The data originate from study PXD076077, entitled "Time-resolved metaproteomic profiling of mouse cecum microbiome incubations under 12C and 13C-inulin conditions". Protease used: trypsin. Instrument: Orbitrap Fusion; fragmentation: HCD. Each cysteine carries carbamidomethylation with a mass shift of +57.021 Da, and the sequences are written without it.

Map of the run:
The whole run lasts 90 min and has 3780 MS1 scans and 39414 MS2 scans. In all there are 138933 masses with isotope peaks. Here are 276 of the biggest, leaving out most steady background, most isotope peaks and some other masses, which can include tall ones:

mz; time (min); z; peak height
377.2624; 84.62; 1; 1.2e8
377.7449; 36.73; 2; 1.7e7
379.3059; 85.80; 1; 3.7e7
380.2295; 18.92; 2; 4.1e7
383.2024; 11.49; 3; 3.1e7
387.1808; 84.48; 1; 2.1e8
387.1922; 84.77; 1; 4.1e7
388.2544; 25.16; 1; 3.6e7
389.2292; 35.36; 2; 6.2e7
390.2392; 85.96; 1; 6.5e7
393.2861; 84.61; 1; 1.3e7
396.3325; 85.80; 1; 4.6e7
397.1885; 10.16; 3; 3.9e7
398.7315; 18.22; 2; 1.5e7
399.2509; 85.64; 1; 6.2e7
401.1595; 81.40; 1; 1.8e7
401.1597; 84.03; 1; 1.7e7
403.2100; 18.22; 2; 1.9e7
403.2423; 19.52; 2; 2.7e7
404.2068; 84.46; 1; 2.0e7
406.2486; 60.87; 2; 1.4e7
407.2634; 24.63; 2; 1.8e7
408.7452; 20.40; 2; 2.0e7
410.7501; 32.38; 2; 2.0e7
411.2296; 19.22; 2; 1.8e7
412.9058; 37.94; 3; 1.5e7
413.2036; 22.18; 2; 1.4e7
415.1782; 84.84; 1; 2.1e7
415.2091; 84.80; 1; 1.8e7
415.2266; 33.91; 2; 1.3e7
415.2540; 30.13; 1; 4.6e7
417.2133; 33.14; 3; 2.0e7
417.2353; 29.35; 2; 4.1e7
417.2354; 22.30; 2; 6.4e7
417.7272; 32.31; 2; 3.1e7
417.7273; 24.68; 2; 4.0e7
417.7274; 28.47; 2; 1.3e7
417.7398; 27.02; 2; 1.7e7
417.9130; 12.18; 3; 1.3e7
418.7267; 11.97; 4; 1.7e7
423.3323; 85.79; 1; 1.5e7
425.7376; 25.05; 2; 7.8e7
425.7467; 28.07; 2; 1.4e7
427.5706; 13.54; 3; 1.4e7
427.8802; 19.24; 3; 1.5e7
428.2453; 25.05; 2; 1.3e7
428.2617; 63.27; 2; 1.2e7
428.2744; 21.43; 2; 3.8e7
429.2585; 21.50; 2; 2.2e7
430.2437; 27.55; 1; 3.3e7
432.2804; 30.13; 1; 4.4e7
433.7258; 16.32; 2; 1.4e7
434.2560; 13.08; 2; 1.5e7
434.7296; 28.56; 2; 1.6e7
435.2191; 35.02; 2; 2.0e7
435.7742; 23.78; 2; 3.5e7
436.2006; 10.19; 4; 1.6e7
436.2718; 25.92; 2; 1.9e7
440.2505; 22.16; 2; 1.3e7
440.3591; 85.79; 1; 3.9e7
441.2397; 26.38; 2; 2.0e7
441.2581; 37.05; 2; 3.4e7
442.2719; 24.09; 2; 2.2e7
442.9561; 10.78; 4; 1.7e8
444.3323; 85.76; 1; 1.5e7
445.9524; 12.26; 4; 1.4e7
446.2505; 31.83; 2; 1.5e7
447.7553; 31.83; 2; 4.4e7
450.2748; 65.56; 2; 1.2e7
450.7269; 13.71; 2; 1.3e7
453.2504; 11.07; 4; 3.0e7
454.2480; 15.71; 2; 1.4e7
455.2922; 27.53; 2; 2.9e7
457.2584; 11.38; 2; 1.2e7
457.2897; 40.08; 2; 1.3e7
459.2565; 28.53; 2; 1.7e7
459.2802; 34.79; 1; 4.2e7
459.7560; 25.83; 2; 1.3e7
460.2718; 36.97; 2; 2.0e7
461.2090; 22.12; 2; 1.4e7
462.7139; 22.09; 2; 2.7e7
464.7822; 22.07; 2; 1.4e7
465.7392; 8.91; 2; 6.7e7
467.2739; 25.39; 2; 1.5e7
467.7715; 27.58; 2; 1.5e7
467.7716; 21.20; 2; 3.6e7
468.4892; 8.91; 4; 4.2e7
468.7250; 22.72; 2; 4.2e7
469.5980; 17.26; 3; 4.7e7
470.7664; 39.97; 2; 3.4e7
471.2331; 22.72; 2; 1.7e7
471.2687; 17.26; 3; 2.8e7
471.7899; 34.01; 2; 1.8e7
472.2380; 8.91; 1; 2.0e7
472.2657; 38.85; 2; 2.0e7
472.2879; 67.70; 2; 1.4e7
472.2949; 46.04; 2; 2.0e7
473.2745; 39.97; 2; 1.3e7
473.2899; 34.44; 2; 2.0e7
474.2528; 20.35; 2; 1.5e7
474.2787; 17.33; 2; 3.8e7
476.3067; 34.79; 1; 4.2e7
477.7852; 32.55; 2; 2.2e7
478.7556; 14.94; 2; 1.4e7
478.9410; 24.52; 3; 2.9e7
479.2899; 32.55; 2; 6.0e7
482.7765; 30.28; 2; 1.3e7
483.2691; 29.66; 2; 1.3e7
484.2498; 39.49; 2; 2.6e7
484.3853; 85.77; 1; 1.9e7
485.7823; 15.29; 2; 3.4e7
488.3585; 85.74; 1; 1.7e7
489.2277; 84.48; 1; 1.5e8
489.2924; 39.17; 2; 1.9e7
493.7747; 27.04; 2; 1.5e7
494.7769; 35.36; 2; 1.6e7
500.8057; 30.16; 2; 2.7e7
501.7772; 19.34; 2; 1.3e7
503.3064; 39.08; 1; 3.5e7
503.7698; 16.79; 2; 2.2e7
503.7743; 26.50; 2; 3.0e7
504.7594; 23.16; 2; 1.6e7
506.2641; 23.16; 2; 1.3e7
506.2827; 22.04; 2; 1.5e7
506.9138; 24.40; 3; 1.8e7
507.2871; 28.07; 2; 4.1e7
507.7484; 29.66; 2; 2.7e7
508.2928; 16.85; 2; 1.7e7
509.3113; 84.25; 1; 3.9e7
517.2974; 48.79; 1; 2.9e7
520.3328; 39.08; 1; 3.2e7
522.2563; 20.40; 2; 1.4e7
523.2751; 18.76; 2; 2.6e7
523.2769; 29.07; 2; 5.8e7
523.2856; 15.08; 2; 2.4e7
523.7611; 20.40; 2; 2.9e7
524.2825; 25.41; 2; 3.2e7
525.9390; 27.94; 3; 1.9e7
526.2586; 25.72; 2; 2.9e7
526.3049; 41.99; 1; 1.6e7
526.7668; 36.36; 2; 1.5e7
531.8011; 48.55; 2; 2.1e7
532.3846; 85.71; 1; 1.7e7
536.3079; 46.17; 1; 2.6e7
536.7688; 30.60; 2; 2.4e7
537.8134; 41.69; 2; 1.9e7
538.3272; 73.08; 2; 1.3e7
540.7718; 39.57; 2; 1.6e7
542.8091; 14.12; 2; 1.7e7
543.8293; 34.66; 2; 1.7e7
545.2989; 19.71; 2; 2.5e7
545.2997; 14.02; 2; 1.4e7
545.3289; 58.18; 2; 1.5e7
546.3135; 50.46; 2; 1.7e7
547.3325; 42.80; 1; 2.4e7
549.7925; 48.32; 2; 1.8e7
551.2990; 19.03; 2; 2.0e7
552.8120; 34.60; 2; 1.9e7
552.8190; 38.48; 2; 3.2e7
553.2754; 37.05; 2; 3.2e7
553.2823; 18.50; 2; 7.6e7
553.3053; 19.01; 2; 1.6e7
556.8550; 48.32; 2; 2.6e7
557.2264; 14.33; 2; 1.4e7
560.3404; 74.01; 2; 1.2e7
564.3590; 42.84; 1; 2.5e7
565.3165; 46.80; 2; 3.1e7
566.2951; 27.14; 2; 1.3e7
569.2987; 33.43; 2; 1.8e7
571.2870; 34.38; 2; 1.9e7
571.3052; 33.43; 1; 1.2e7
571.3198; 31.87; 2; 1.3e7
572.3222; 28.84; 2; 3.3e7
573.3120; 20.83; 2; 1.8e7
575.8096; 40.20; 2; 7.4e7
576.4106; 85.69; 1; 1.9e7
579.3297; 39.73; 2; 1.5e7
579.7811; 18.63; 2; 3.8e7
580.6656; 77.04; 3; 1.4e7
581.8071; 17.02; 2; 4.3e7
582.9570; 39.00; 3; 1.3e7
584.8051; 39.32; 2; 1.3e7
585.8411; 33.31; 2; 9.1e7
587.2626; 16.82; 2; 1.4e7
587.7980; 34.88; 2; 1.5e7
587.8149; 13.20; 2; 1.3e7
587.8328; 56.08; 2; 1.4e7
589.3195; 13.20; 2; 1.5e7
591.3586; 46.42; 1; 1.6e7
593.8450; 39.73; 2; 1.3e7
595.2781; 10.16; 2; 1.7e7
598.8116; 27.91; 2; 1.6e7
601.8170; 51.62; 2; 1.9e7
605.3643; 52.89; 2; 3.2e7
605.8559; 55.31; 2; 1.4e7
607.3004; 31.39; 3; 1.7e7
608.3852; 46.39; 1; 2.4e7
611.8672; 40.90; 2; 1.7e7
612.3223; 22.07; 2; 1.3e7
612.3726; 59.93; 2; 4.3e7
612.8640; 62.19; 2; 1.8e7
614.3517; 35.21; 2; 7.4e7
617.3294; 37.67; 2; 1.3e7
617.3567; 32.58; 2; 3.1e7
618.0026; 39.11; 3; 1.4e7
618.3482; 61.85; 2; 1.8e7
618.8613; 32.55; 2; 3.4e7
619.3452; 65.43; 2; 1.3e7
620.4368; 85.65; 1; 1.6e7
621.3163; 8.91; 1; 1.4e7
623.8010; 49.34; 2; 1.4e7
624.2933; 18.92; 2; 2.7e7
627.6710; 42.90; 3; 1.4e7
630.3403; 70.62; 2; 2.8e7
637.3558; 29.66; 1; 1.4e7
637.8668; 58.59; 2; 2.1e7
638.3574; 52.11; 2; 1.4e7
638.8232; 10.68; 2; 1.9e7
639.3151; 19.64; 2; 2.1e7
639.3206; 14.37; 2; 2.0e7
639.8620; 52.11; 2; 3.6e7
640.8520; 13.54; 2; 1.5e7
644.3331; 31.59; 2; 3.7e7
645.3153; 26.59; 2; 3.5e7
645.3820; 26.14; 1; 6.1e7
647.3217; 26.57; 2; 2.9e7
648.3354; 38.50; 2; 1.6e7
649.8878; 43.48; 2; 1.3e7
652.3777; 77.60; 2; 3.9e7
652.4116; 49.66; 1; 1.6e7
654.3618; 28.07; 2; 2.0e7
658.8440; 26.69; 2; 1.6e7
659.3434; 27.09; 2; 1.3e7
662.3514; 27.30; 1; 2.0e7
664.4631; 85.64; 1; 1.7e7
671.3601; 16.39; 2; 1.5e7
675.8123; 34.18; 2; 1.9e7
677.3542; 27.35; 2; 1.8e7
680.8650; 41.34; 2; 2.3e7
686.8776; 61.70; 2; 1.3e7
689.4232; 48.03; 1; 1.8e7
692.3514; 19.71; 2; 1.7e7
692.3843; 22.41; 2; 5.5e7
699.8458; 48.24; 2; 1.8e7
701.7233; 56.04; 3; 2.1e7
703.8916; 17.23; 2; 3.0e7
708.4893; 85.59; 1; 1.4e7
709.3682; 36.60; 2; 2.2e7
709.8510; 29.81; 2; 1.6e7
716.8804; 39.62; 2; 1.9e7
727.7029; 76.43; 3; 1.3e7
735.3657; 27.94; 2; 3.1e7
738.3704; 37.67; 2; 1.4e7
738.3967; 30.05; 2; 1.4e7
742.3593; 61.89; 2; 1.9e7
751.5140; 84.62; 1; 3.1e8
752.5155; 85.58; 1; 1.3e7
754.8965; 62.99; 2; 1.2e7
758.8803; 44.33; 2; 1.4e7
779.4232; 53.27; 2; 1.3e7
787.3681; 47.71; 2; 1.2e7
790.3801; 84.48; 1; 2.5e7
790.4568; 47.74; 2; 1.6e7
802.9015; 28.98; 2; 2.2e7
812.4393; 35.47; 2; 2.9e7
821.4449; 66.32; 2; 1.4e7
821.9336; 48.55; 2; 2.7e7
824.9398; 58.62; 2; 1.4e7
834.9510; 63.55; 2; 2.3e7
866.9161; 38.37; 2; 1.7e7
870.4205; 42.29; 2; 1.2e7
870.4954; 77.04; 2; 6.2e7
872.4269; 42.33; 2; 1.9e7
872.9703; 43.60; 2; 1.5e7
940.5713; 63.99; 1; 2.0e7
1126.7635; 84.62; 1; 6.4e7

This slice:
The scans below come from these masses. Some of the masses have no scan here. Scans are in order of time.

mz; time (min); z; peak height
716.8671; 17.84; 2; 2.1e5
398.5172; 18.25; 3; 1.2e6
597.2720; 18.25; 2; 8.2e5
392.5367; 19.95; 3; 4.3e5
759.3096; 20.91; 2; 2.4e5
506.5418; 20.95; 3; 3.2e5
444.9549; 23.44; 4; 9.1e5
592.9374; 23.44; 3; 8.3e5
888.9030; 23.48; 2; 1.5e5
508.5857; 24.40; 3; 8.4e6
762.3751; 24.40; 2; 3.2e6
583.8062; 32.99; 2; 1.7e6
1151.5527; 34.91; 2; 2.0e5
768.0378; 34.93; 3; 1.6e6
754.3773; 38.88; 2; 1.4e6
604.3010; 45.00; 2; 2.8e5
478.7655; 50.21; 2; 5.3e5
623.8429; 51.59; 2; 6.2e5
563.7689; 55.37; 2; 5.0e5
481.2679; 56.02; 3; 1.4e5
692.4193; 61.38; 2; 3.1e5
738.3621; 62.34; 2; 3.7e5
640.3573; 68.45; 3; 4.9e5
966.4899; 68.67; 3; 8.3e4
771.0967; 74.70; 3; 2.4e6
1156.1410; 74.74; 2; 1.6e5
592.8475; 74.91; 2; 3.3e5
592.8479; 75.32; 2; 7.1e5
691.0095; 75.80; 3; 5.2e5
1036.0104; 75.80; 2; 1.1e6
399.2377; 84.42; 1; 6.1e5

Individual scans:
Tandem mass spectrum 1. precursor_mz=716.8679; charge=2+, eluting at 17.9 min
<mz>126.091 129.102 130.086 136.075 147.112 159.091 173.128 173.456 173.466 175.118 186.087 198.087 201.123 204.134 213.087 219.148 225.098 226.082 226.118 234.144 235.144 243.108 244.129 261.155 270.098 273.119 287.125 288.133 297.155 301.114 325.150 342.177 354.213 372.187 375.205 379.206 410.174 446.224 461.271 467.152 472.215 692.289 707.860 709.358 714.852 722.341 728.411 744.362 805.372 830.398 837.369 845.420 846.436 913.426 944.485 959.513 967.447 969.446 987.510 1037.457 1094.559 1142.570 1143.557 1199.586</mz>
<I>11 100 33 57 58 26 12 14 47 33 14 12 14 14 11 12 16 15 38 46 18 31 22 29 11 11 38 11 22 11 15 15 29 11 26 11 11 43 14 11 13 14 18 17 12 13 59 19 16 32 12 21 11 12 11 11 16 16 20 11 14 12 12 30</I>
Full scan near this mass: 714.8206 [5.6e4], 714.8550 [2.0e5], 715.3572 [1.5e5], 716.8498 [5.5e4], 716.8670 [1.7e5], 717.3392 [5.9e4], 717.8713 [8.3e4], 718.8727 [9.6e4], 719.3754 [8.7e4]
Peak labels: 147.112 y1 +K; 234.144 y2 +S; 446.224 y4 +PD; 472.215 b4; 987.510 b9; 1199.586 b11 +PD; 129.102 y1-H2O; 130.086 y1-NH3; 944.485 y9-NH3; 959.513 a9; 707.860 prec-H2O 2+
First choice: RGEETLISTPDSK
Conf.: good

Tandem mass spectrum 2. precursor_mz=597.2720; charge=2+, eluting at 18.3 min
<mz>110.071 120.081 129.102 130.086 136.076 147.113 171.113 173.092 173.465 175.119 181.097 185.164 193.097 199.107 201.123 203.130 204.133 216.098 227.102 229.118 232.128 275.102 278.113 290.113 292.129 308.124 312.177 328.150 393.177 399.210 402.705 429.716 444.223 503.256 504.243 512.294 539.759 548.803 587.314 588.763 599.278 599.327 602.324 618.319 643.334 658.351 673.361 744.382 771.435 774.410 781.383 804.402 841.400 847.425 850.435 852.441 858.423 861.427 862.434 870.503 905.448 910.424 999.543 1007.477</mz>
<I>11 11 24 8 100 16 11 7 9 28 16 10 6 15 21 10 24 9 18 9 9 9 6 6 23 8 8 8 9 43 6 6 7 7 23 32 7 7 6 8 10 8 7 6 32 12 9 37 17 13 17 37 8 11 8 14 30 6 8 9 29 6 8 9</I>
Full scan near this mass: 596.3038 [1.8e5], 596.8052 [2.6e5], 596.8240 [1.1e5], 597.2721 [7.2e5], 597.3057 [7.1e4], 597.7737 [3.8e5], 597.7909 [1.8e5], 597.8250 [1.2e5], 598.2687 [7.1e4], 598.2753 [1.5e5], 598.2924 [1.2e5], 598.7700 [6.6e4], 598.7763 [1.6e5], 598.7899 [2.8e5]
Peak labels: 175.119 y1 +R; 312.177 y2 +H; 399.210 y3 +S; 512.294 y4 +I; 643.334 y5 +M; 744.382 y6 +T; 858.423 y7 +N; 429.716 y7 2+; 539.759 y9 2+ +GY; 841.400 y7-NH3; 308.124 a3; 588.763 prec-NH3 2+; 110.071 imm. H; 136.076 imm. Y
First choice: N[Deamidated]GYNTMISHR
Conf.: firm

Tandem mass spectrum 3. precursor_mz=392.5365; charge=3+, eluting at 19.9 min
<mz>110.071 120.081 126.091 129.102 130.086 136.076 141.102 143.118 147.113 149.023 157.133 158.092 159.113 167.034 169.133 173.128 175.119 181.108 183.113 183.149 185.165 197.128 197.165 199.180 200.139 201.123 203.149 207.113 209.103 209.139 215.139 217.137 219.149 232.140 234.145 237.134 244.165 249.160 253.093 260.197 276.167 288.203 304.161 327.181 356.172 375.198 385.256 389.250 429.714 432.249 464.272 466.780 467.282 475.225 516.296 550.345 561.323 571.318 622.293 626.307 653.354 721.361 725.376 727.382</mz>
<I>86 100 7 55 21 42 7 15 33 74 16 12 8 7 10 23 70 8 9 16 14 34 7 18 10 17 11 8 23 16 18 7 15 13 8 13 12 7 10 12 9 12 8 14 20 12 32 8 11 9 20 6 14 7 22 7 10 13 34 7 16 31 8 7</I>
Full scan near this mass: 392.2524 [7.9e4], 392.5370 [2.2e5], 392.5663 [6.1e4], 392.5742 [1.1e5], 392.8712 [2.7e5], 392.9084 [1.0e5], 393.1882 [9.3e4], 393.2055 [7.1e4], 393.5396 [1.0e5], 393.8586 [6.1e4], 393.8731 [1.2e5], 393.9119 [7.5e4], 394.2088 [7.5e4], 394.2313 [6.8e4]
Peak labels: 175.119 y1 +R; 304.161 y2 +E; 475.225 y4 +NG; 622.293 y5 +F; 721.361 y6 +V; 429.714 y7 2+ +H; 158.092 y1-NH3; 219.149 a2; 356.172 internal FAH; 110.071 imm. H; 120.081 imm. F
First choice: VFAHVFNGER
Conf.: firm

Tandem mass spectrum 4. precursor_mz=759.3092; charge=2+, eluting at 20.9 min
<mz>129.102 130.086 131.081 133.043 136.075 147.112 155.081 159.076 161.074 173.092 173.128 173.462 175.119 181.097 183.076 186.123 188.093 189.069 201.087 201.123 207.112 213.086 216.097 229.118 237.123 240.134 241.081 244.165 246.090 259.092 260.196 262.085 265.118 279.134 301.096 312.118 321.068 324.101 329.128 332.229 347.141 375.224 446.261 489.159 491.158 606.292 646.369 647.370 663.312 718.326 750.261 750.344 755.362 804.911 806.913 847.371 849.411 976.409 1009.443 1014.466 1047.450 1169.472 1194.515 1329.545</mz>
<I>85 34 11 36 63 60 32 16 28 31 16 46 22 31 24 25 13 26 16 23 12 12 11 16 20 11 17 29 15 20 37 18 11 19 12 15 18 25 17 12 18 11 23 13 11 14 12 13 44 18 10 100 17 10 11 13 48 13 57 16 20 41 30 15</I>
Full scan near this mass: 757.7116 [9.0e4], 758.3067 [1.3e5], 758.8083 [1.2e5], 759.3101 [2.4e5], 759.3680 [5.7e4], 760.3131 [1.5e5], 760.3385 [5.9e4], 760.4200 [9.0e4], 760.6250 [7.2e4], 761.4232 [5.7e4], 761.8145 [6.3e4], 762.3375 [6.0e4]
Peak labels: 175.119 y1 +R; 718.326 y6; 847.371 y7 +E; 976.409 y8 +E; 1047.450 y9 +A; 1194.515 y10 +F; 324.101 b2 +YC; 133.043 imm. C(cam); 136.075 imm. Y
First choice: YCFAEEGEYHGR
Conf.: good

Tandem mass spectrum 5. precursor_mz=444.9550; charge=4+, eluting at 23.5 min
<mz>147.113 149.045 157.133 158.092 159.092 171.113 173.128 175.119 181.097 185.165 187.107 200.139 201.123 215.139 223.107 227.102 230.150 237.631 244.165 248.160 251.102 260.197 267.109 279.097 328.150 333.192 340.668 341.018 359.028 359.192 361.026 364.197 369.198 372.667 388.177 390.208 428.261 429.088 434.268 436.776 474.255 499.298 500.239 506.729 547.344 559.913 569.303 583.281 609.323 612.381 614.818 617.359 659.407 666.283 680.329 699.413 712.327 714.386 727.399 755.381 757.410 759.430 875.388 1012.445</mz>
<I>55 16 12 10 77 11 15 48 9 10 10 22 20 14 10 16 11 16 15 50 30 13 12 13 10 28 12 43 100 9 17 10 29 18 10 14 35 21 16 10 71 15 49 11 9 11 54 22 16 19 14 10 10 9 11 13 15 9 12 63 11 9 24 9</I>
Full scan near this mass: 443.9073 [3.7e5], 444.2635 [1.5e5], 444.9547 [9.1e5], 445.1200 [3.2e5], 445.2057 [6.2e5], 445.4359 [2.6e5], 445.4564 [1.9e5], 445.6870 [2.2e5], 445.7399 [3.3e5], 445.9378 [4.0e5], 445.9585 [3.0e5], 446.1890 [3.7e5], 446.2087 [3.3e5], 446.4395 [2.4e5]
Peak labels: 147.113 y1 +K; 333.192 y2 +W; 583.281 y4 +SY; 712.327 y5 +E; 875.388 y6 +Y; 1012.445 y7 +H; 506.729 y7 2+; 559.913 y13 3+; 171.113 b2 +VA; 666.283 b6; 159.092 imm. W
First choice: VADEHNVHYESYWK
Conf.: firm

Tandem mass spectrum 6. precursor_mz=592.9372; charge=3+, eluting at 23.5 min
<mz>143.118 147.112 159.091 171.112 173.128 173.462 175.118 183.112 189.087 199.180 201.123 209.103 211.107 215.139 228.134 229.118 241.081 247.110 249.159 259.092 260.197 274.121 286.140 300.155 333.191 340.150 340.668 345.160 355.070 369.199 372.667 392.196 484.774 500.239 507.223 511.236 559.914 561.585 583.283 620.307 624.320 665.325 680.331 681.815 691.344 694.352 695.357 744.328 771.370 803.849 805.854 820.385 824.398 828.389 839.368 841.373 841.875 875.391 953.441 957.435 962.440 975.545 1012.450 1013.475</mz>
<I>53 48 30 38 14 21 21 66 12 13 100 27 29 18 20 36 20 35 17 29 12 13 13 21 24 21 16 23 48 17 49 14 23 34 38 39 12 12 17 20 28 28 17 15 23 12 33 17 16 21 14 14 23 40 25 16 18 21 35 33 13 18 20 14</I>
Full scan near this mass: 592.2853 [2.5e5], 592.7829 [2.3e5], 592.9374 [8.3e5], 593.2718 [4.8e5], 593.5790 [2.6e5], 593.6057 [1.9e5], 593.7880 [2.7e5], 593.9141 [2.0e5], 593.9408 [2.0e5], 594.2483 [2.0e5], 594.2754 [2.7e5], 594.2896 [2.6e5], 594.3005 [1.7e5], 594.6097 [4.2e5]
Same neutral mass as scan 5, at another charge and at about the same time. The peaks in common include scan 5's b2, y1, y2, y4, y6, y7 and y13 3+.
Peak labels: 147.112 y1 +K; 333.191 y2 +W; 583.283 y4 +SY; 875.391 y6 +YE; 1012.450 y7 +H; 681.815 y10 2+ +HNV; 803.849 y12 2+ +DE; 839.368 y13 2+ +A; 559.914 y13 3+; 171.112 b2 +VA; 286.140 b3 +D; 143.118 a2; 159.091 imm. W
First choice: VADEHNVHYESYWK
Conf.: firm

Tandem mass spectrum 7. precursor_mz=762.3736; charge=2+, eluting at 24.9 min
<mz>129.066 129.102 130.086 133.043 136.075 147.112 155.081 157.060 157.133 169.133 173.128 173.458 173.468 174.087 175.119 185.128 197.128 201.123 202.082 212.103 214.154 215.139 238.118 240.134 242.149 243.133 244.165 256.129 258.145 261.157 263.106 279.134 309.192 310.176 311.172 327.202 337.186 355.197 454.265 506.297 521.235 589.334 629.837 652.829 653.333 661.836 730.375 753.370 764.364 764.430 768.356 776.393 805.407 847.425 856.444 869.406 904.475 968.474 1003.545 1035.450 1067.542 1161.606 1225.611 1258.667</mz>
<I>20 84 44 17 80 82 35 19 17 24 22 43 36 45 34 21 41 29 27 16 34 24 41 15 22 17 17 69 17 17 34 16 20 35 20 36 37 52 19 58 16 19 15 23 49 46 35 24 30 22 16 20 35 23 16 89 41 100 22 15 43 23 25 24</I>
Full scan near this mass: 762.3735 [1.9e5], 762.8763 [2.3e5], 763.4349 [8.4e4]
Peak labels: 147.112 y1 +K; 310.176 y2 +Y; 506.297 y4 +PV; 653.333 y5 +M[Oxidation]; 768.356 y6 +D; 869.406 y7 +T; 968.474 y8 +V; 1067.542 y9 +V; 1225.611 y11 +GT; 661.836 y12 2+ +P; 202.082 b2 +NS; 129.102 y1-H2O; 130.086 y1-NH3; 589.334 y5-CH4SO; 805.407 y7-CH4SO; 904.475 y8-CH4SO; 1003.545 y9-CH4SO; 1161.606 y11-CH4SO; 1258.667 y12-CH4SO; 629.837 y12-CH4SO 2+; 652.829 y12-H2O 2+; 174.087 a2; 730.375 prec-CH4SO 2+; 753.370 prec-H2O 2+; 238.118 internal PGT-H2O; 240.134 internal GTV-H2O; 256.129 internal PGT; 258.145 internal GTV; 355.197 internal PGTV; 454.265 internal PGTVV; 136.075 imm. Y
First choice: NSPGTVVTDM[Oxidation]PVYK
Conf.: firm

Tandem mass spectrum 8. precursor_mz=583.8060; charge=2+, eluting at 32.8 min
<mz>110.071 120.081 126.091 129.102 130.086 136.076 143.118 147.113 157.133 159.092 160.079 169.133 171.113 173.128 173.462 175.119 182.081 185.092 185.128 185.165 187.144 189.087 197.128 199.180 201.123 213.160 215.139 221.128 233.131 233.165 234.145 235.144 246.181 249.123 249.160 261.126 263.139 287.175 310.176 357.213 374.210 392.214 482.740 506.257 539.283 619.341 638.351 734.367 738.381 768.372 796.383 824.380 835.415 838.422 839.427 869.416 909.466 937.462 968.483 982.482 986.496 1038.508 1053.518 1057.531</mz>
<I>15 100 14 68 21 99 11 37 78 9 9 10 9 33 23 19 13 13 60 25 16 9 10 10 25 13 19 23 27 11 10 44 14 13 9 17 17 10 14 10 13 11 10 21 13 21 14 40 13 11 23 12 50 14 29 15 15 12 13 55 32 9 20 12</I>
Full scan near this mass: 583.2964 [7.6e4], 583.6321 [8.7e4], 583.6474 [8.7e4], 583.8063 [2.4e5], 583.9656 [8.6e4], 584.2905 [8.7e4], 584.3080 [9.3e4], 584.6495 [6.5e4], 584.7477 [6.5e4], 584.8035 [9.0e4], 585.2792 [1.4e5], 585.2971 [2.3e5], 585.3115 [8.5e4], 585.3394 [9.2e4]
Peak labels: 147.113 y1 +K; 234.145 y2 +S; 392.214 y4 +GT; 506.257 y5 +N; 619.341 y6 +I; 310.176 y6 2+; 734.367 y7 +D; 835.415 y8 +T; 982.482 y9 +F; 1053.518 y10 +A; 185.128 b2 +LA; 129.102 y1-H2O; 130.086 y1-NH3; 482.740 y9-H2O 2+; 157.133 a2; 120.081 imm. F
First choice: LAFTDINGTSK
Conf.: firm

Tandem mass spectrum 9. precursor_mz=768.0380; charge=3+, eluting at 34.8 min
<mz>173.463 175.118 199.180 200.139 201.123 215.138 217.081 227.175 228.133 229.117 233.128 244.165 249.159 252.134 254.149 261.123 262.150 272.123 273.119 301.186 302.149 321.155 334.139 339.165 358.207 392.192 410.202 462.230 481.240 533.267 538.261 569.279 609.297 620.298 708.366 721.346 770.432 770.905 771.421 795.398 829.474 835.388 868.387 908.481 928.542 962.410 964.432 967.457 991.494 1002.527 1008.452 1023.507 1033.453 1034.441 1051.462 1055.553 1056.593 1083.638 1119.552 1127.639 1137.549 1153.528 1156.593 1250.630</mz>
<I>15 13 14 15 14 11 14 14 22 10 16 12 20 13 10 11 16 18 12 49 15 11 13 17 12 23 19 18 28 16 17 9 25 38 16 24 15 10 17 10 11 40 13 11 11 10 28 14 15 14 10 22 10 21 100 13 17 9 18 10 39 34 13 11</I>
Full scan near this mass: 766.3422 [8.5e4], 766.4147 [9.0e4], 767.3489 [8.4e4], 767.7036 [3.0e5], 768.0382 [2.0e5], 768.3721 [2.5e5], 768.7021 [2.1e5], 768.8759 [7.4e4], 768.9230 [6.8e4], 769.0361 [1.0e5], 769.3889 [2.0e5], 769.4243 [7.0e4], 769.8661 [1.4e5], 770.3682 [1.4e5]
Peak labels: 175.118 y1 +R; 262.150 y2 +S; 462.230 y4 +AE; 533.267 y5 +A; 481.240 b4; 708.366 b6 +IN; 215.138 a2
First choice: LEHTINN[Deamidated]LGVTTENMTAAESR
Conf.: tentative
Other candidates: LEHTINNLGVTTEN[Deamidated]MTAAESR (speculative); LEHTIN[Deamidated]NLGVTTENMTAAESR (speculative)

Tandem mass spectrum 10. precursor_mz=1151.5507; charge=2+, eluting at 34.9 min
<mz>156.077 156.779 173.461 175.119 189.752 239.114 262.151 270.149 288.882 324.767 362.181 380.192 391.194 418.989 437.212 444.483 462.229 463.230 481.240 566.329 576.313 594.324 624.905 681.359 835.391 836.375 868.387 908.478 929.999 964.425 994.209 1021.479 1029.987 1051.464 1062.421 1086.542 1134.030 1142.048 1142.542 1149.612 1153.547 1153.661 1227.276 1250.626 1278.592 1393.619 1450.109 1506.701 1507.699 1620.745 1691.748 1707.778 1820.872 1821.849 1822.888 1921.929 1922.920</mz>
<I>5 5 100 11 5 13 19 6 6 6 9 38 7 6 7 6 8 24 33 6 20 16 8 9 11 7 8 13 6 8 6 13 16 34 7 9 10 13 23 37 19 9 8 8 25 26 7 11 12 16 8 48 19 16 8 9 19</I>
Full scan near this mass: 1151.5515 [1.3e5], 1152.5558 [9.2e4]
Peak labels: 175.119 y1 +R; 262.151 y2 +S; 391.194 y3 +E; 462.229 y4 +A; 1821.849 y17; 1922.920 y18 +T; 380.192 b3 +LEH; 481.240 b4 +T; 594.324 b5 +I; 1691.748 y16-NH3; 1021.479 y19-H2O 2+; 362.181 b3-H2O; 463.230 b4-H2O; 576.313 b5-H2O; 566.329 a5; 1142.542 prec-H2O 2+
First choice: LEHTINNLGVTTEN[Deamidated]MTAAESR
Conf.: speculative
Other candidates: LEHTINN[Deamidated]LGVTTENMTAAESR (speculative); LEHTIN[Deamidated]NLGVTTENMTAAESR (speculative)

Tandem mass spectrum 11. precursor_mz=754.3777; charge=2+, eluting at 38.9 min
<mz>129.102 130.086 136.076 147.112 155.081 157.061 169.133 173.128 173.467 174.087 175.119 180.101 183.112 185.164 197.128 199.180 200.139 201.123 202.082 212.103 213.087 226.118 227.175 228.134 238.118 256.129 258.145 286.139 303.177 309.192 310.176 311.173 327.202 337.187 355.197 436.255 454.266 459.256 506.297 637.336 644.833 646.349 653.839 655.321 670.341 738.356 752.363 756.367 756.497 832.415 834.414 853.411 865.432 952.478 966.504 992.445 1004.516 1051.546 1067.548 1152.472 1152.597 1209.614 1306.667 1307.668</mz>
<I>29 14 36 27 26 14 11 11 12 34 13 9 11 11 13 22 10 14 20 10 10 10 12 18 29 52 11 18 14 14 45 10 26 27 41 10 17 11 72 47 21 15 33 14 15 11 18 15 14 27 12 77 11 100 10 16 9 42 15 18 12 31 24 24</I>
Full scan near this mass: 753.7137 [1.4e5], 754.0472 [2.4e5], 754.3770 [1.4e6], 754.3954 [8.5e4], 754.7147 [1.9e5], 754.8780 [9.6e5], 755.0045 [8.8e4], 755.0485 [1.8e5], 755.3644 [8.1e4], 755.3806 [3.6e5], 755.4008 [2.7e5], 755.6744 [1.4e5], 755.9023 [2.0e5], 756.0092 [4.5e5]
Relative to scan 7, this peptide measures about 15.99 Da lighter. Shared peaks include scan 7's b2, y1, y2 and y4. Moved by the same mass: scan 7's y5 to 637.336, y6 to 752.363, y7 to 853.411, y8 to 952.478, y9 to 1051.546.
Peak labels: 147.112 y1 +K; 310.176 y2 +Y; 506.297 y4 +PV; 637.336 y5 +M; 752.363 y6 +D; 853.411 y7 +T; 952.478 y8 +V; 1051.546 y9 +V; 1152.597 y10 +T; 1209.614 y11 +G; 1306.667 y12 +P; 653.839 y12 2+; 202.082 b2 +NS; 129.102 y1-H2O; 130.086 y1-NH3; 644.833 y12-H2O 2+; 174.087 a2; 155.081 internal PG; 169.133 internal PV-CO; 173.128 internal TV-CO; 183.112 internal TV-H2O; 197.128 internal PV; 201.123 internal TV; 238.118 internal PGT-H2O; 256.129 internal PGT; 258.145 internal GTV; 355.197 internal PGTV; 454.266 internal PGTVV; 136.076 imm. Y; 1307.668 y12 M+1
First choice: NSPGTVVTDMPVYK
Conf.: firm

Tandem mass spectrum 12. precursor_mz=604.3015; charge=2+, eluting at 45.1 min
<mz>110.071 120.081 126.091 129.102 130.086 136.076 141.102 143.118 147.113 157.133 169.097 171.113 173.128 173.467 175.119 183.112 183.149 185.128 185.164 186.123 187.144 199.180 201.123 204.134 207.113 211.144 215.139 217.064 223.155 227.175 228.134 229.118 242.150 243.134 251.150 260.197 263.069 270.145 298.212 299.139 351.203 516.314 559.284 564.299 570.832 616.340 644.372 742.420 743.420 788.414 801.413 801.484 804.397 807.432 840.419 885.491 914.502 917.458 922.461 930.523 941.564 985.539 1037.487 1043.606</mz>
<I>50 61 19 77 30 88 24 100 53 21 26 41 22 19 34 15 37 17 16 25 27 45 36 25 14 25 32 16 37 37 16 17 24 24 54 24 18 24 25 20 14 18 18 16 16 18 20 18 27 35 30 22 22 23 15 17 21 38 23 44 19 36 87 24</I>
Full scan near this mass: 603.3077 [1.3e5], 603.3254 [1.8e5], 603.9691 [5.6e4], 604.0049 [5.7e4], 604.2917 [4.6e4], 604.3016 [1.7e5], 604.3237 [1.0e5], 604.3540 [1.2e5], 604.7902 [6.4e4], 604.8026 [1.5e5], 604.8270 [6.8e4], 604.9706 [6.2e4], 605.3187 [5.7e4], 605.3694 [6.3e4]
Peak labels: 175.119 y1 +R; 516.314 y4 +DLL; 644.372 y5 +Q; 807.432 y6 +Y; 922.461 y7 +D; 1037.487 y8 +D; 171.113 b2 +AV; 143.118 a2; 136.076 imm. Y
First choice: AVDDYQDLLR
Conf.: firm

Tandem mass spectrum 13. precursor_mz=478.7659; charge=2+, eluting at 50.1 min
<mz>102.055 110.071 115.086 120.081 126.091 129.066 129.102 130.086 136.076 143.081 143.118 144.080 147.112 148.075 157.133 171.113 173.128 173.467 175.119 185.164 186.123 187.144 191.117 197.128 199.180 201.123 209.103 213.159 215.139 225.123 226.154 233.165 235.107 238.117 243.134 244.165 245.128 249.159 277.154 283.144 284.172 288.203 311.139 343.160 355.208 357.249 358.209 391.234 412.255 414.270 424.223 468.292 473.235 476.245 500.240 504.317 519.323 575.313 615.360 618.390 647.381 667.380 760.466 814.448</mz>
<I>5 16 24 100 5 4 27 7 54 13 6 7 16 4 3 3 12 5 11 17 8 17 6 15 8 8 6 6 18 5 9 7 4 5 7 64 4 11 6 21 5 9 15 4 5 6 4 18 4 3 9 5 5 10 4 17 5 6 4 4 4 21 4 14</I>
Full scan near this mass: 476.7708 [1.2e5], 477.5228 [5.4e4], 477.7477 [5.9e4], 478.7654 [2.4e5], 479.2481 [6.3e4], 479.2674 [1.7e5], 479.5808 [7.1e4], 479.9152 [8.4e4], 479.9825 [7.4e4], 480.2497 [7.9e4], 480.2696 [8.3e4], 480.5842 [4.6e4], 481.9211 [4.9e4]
Peak labels: 147.112 y1 +K; 244.165 y2 +P; 391.234 y3 +F; 504.317 y4 +I; 667.380 y5 +Y; 814.448 y6 +F; 143.081 b2 +AA; 129.102 y1-H2O; 130.086 y1-NH3; 226.154 y2-H2O; 115.086 a2; 245.128 internal FP; 249.159 internal YI-CO; 277.154 internal YI; 283.144 internal FY-CO; 311.139 internal FY; 358.209 internal IFP; 424.223 internal FYI; 120.081 imm. F; 136.076 imm. Y
First choice: AAFYIFPK
Conf.: firm

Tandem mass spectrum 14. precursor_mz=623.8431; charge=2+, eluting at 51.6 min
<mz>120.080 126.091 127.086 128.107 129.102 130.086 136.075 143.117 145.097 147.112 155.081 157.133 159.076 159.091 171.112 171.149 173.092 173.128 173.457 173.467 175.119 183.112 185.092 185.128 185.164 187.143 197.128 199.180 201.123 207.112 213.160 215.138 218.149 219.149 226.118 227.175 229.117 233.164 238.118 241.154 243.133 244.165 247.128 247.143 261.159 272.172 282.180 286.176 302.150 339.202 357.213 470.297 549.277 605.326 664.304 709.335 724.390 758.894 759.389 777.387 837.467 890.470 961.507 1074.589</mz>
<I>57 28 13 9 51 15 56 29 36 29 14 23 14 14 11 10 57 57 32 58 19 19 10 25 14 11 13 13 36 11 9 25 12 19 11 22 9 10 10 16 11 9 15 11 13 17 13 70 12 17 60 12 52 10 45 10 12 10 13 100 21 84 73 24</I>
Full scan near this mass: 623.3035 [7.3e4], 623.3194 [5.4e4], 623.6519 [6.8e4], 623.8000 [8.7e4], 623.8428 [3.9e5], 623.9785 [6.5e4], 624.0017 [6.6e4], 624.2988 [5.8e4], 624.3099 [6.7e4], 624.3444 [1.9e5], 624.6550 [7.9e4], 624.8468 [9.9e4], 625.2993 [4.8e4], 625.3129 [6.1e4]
Peak labels: 175.119 y1 +R; 272.172 y2 +P; 549.277 y4 +YN; 664.304 y5 +D; 777.387 y6 +L; 890.470 y7 +I; 961.507 y8 +A; 1074.589 y9 +L; 173.092 b2 +TA; 286.176 b3 +L; 357.213 b4 +A; 470.297 b5 +I; 155.081 b2-H2O; 339.202 b4-H2O; 145.097 a2; 157.133 internal AL-CO; 185.128 internal AL; 199.180 internal IL-CO; 201.123 internal LD-CO; 227.175 internal IL; 229.117 internal LD; 136.075 imm. Y
First choice: TALAILDYNPR
Conf.: firm

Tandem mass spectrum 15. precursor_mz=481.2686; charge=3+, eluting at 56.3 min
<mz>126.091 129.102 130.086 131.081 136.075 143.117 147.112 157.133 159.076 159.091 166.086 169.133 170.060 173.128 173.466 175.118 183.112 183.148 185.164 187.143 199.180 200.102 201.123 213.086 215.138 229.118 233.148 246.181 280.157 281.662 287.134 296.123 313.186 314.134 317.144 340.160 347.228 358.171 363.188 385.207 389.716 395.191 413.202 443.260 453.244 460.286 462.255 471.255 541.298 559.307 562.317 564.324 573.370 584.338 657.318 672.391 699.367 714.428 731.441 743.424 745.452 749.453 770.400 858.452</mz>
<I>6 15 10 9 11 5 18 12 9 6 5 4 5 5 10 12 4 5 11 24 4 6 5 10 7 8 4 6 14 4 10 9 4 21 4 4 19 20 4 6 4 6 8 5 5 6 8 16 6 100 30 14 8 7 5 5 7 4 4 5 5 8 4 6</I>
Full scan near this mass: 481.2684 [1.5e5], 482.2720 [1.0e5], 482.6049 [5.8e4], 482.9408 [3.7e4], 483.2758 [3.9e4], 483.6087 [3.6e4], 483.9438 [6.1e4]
Peak labels: 147.112 y1 +K; 246.181 y2 +V; 347.228 y3 +T; 462.255 y4 +D; 559.307 y5 +P; 280.157 y5 2+; 672.391 y6 +I; 743.424 y7 +A; 858.452 y8 +D; 159.076 b2 +SA; 287.134 b3 +Q; 358.171 b4 +A; 471.255 b5 +L; 584.338 b6 +I; 699.367 b7 +D; 770.400 b8 +A; 129.102 y1-H2O; 130.086 y1-NH3; 541.298 y5-H2O; 340.160 b4-H2O; 453.244 b5-H2O; 131.081 a2; 443.260 a5; 173.128 internal TV-CO; 183.112 internal TV-H2O; 200.102 internal AQ; 201.123 internal TV; 213.086 internal PD; 229.118 internal ID; 296.123 internal PDT-H2O; 313.186 internal QAL; 314.134 internal PDT; 413.202 internal PDTV
First choice: SAQALIDAIPDTVK
Conf.: firm

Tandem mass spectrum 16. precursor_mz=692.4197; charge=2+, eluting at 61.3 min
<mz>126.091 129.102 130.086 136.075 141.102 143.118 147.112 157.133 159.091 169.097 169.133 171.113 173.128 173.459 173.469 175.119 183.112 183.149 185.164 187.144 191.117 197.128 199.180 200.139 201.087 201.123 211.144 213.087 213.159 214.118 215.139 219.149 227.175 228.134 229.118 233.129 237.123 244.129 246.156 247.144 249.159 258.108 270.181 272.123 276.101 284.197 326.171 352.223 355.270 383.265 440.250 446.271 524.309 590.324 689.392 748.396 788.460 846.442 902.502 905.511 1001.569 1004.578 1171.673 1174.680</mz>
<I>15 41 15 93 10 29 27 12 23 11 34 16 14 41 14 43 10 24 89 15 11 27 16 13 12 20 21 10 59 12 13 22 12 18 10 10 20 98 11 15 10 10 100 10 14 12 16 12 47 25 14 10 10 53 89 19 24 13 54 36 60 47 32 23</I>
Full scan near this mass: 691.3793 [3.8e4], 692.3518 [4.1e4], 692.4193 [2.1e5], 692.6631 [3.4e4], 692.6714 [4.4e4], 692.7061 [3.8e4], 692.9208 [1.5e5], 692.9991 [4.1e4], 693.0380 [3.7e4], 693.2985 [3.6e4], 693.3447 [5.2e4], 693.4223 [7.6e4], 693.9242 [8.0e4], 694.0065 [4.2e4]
Peak labels: 175.119 y1 +R; 246.156 y2 +A; 446.271 y4 +SI; 590.324 y6 +GS; 689.392 y7 +V; 788.460 y8 +V; 902.502 y9 +N; 1001.569 y10 +V; 1171.673 y12 +GI; 213.159 b2 +VL; 270.181 b3 +G; 383.265 b4 +I; 185.164 a2; 355.270 a4; 244.129 internal VGS; 284.197 internal LGI
First choice: VLGIVNVVGSSIAR
Conf.: firm

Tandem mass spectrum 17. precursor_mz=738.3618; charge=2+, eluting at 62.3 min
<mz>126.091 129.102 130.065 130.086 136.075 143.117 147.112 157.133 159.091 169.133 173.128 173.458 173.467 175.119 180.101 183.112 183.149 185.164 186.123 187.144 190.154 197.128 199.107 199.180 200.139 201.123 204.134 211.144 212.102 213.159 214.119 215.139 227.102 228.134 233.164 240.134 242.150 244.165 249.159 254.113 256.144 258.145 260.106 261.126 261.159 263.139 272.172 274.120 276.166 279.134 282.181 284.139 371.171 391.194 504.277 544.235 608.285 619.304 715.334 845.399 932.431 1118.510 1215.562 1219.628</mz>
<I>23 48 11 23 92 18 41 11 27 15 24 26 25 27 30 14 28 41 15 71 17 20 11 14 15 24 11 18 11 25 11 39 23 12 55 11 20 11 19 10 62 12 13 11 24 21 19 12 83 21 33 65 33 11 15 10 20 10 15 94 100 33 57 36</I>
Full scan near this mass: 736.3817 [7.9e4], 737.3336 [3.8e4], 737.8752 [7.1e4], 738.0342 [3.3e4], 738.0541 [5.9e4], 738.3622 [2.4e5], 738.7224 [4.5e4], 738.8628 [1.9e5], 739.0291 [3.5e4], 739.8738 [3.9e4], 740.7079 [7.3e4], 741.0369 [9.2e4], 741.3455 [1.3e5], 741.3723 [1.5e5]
Peak labels: 175.119 y1 +R; 276.166 y2 +T; 391.194 y3 +D; 504.277 y4 +I; 619.304 y5 +D; 845.399 y7 +PE; 932.431 y8 +S; 1118.510 y9 +W; 1215.562 y10 +P; 608.285 y10 2+; 261.159 b2 +IF; 233.164 a2; 371.171 internal PWS; 159.091 imm. W
First choice: IFPWSPEDIDTR
Conf.: firm

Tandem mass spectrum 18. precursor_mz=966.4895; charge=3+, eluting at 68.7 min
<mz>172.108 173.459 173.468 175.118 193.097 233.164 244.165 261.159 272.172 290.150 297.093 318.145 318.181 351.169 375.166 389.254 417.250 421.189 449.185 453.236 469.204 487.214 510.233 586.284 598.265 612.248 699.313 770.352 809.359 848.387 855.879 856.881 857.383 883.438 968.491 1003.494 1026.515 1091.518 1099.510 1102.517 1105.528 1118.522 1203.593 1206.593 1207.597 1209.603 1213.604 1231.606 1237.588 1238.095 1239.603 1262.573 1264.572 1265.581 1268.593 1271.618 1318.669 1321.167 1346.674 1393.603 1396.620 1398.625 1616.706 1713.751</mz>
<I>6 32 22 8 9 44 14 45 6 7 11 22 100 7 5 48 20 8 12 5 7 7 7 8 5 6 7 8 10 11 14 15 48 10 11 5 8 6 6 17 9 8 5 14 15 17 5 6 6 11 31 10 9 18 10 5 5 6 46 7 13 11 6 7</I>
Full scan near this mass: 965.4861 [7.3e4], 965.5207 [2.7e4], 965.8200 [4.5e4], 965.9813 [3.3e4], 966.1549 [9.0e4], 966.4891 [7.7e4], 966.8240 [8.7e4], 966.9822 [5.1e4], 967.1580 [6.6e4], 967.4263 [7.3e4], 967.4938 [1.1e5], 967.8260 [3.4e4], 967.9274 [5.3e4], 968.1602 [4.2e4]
Peak labels: 244.165 y2 +PK; 848.387 y9; 1105.528 y12 +SGL; 968.491 b19 2+; 1318.669 y27-H2O 2+
First choice: ELGIPADQDLAGHLFITSGLGGM[Oxidation]SGAQPK at M+1
Conf.: tentative

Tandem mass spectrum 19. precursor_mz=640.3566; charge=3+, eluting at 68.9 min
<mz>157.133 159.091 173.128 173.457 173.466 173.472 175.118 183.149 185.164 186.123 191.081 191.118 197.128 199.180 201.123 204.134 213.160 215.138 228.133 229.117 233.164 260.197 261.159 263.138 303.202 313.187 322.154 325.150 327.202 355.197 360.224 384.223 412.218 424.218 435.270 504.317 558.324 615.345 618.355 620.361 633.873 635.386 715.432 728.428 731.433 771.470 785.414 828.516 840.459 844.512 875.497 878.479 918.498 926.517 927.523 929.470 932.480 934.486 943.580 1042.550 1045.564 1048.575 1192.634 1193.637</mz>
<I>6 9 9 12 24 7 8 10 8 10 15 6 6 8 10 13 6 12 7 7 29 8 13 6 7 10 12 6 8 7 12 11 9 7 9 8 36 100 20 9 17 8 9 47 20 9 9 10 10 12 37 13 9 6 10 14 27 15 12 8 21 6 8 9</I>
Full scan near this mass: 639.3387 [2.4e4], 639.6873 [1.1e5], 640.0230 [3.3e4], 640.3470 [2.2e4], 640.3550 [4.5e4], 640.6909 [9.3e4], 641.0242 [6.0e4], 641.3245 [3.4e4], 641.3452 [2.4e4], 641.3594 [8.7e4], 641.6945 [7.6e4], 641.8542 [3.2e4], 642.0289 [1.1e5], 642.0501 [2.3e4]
Peak labels: 204.134 y2 +GK; 303.202 y3 +V; 360.224 y4 +G; 558.324 y6 +PT; 615.345 y7 +G; 728.428 y8 +L; 875.497 y9 +F; 263.138 b5 2+; 929.470 b9; 1042.550 b10 +L; 186.123 y2-H2O; 313.187 internal PSK; 355.197 internal PIGS; 412.218 internal PTGVG
First choice: DPSKPIGSFLFLGPTGVGK at M+2
Conf.: firm

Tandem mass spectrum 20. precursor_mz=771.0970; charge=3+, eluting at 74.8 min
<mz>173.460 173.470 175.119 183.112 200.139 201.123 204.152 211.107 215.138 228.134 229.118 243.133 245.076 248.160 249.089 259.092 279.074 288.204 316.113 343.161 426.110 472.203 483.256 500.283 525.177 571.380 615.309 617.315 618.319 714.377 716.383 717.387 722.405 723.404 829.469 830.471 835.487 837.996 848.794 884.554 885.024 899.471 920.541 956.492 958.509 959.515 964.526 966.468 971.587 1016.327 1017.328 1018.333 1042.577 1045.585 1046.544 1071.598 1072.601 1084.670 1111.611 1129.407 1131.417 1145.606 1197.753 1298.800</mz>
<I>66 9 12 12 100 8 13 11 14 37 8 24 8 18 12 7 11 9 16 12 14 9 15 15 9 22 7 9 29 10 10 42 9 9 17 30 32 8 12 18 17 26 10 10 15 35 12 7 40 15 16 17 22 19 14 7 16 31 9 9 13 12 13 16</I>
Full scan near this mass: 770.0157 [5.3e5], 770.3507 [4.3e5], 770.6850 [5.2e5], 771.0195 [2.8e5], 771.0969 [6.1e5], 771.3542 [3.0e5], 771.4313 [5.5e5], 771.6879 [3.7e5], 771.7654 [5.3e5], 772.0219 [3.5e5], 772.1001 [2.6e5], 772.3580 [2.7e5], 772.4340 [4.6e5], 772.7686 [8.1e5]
Peak labels: 248.160 y2 +TK; 571.380 y5 +PLI; 884.554 y8 +GQK; 971.587 y9 +S; 1084.670 y10 +I; 1197.753 y11 +L; 1298.800 y12 +T; 835.487 y15 2+ +EEL; 885.024 y16 2+ +V; 920.541 y17 2+ +A; 1042.577 y19 2+ +DE; 228.134 b2 +NL; 343.161 b3 +D; 472.203 b4 +E; 211.107 b2-NH3; 200.139 a2; 316.113 internal DEA
First choice: NLDEAVEELTLISGQKPLITK
Conf.: firm

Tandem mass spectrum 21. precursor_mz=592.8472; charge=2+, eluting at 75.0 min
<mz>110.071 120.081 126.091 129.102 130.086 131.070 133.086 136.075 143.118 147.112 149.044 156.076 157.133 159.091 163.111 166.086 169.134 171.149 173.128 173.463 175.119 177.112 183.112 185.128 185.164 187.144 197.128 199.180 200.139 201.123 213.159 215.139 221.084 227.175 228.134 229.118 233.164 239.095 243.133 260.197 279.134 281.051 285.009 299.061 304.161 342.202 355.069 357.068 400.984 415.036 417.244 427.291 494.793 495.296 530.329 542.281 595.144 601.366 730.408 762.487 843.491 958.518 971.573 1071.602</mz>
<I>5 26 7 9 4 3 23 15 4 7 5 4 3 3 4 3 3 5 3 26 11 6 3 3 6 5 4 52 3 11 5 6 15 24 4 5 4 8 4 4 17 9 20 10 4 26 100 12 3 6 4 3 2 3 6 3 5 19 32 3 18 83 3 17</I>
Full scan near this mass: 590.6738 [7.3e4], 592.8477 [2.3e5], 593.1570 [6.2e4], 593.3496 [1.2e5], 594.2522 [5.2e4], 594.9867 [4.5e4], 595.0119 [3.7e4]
Peak labels: no ion series assigned
First choice: not identified

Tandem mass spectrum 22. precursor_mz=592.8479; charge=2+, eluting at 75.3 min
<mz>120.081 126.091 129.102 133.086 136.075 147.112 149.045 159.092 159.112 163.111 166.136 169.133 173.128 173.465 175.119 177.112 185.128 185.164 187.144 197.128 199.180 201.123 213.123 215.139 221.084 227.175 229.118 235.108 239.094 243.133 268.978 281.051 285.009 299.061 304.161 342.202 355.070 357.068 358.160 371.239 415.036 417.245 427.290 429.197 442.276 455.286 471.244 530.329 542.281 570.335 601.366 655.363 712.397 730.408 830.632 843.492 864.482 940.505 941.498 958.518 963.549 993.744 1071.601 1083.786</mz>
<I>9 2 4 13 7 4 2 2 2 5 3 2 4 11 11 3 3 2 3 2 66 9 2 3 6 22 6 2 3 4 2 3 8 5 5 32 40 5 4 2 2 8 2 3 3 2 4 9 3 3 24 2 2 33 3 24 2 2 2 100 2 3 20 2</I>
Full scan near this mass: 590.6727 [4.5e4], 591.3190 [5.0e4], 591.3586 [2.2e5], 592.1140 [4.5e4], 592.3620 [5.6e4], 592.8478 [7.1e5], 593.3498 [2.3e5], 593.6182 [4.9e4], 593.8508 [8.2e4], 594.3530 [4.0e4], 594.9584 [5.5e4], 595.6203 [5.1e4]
Peak labels: no ion series assigned
First choice: unknown

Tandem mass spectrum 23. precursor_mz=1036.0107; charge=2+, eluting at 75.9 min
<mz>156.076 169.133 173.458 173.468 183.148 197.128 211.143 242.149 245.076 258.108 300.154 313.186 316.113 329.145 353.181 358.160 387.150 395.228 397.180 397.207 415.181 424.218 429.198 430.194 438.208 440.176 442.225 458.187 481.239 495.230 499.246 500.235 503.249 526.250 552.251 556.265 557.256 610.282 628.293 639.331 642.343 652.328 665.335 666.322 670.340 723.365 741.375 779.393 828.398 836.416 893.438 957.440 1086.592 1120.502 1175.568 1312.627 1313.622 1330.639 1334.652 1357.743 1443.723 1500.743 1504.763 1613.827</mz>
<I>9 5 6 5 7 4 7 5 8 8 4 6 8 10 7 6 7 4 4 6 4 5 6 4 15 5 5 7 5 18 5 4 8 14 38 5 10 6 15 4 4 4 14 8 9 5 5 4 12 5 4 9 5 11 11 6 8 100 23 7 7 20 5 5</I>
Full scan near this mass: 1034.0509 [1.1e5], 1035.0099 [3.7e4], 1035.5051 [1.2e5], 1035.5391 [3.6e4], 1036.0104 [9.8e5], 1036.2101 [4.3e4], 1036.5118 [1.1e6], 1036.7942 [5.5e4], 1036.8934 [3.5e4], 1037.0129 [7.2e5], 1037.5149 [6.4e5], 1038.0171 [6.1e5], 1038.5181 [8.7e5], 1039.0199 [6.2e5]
Peak labels: 156.076 y1 +H; 438.208 y4 +PNA; 495.230 y5 +G; 552.251 y6 +G; 665.335 y7 +L; 828.398 y8 +Y; 957.440 y9 +E; 1120.502 y10 +Y; 1330.639 y12 +PL; 1443.723 y13 +L; 1500.743 y14 +G; 1613.827 y15 +L; 329.145 b4; 458.187 b5 +E; 628.293 b7 +LG; 741.375 b8 +L; 1312.627 y12-H2O; 1313.622 y12-NH3; 440.176 b5-H2O; 610.282 b7-H2O; 723.365 b8-H2O; 430.194 a5; 183.148 internal LP-CO; 211.143 internal LP; 245.076 internal DE; 258.108 internal AAD; 300.154 internal ELG; 316.113 internal ADE; 358.160 internal DEL; 387.150 internal AADE; 415.181 internal DELG; 429.198 internal ADEL; 503.249 internal PLYE; 779.393 internal PLYEYL
First choice: AAADELGLPLYEYLGGPNAH
Conf.: firm

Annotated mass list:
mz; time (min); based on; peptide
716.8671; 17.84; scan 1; RGEETLISTPDSK
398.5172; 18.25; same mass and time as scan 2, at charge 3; N[Deamidated]GYNTMISHR
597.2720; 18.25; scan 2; N[Deamidated]GYNTMISHR
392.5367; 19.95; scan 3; VFAHVFNGER
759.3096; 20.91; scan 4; YCFAEEGEYHGR
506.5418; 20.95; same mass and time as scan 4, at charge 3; YCFAEEGEYHGR
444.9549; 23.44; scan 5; VADEHNVHYESYWK
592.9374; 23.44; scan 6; VADEHNVHYESYWK
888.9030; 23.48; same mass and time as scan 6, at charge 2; VADEHNVHYESYWK
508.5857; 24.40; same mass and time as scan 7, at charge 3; NSPGTVVTDM[Oxidation]PVYK
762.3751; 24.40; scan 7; NSPGTVVTDM[Oxidation]PVYK
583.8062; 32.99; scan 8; LAFTDINGTSK
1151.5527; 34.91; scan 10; LEHTINNLGVTTEN[Deamidated]MTAAESR (uncertain)
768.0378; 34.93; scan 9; LEHTINN[Deamidated]LGVTTENMTAAESR (uncertain)
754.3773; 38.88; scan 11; NSPGTVVTDMPVYK
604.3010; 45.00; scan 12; AVDDYQDLLR
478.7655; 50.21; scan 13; AAFYIFPK
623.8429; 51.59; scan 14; TALAILDYNPR
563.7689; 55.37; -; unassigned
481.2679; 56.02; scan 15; SAQALIDAIPDTVK
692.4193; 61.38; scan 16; VLGIVNVVGSSIAR
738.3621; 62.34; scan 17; IFPWSPEDIDTR
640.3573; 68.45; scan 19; DPSKPIGSFLFLGPTGVGK at M+2
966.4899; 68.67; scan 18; ELGIPADQDLAGHLFITSGLGGM[Oxidation]SGAQPK at M+1 (uncertain)
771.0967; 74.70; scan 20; NLDEAVEELTLISGQKPLITK
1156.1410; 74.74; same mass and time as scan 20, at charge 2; NLDEAVEELTLISGQKPLITK
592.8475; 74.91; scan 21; unassigned
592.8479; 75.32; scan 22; unassigned
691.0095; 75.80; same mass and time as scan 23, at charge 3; AAADELGLPLYEYLGGPNAH
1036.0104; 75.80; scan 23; AAADELGLPLYEYLGGPNAH
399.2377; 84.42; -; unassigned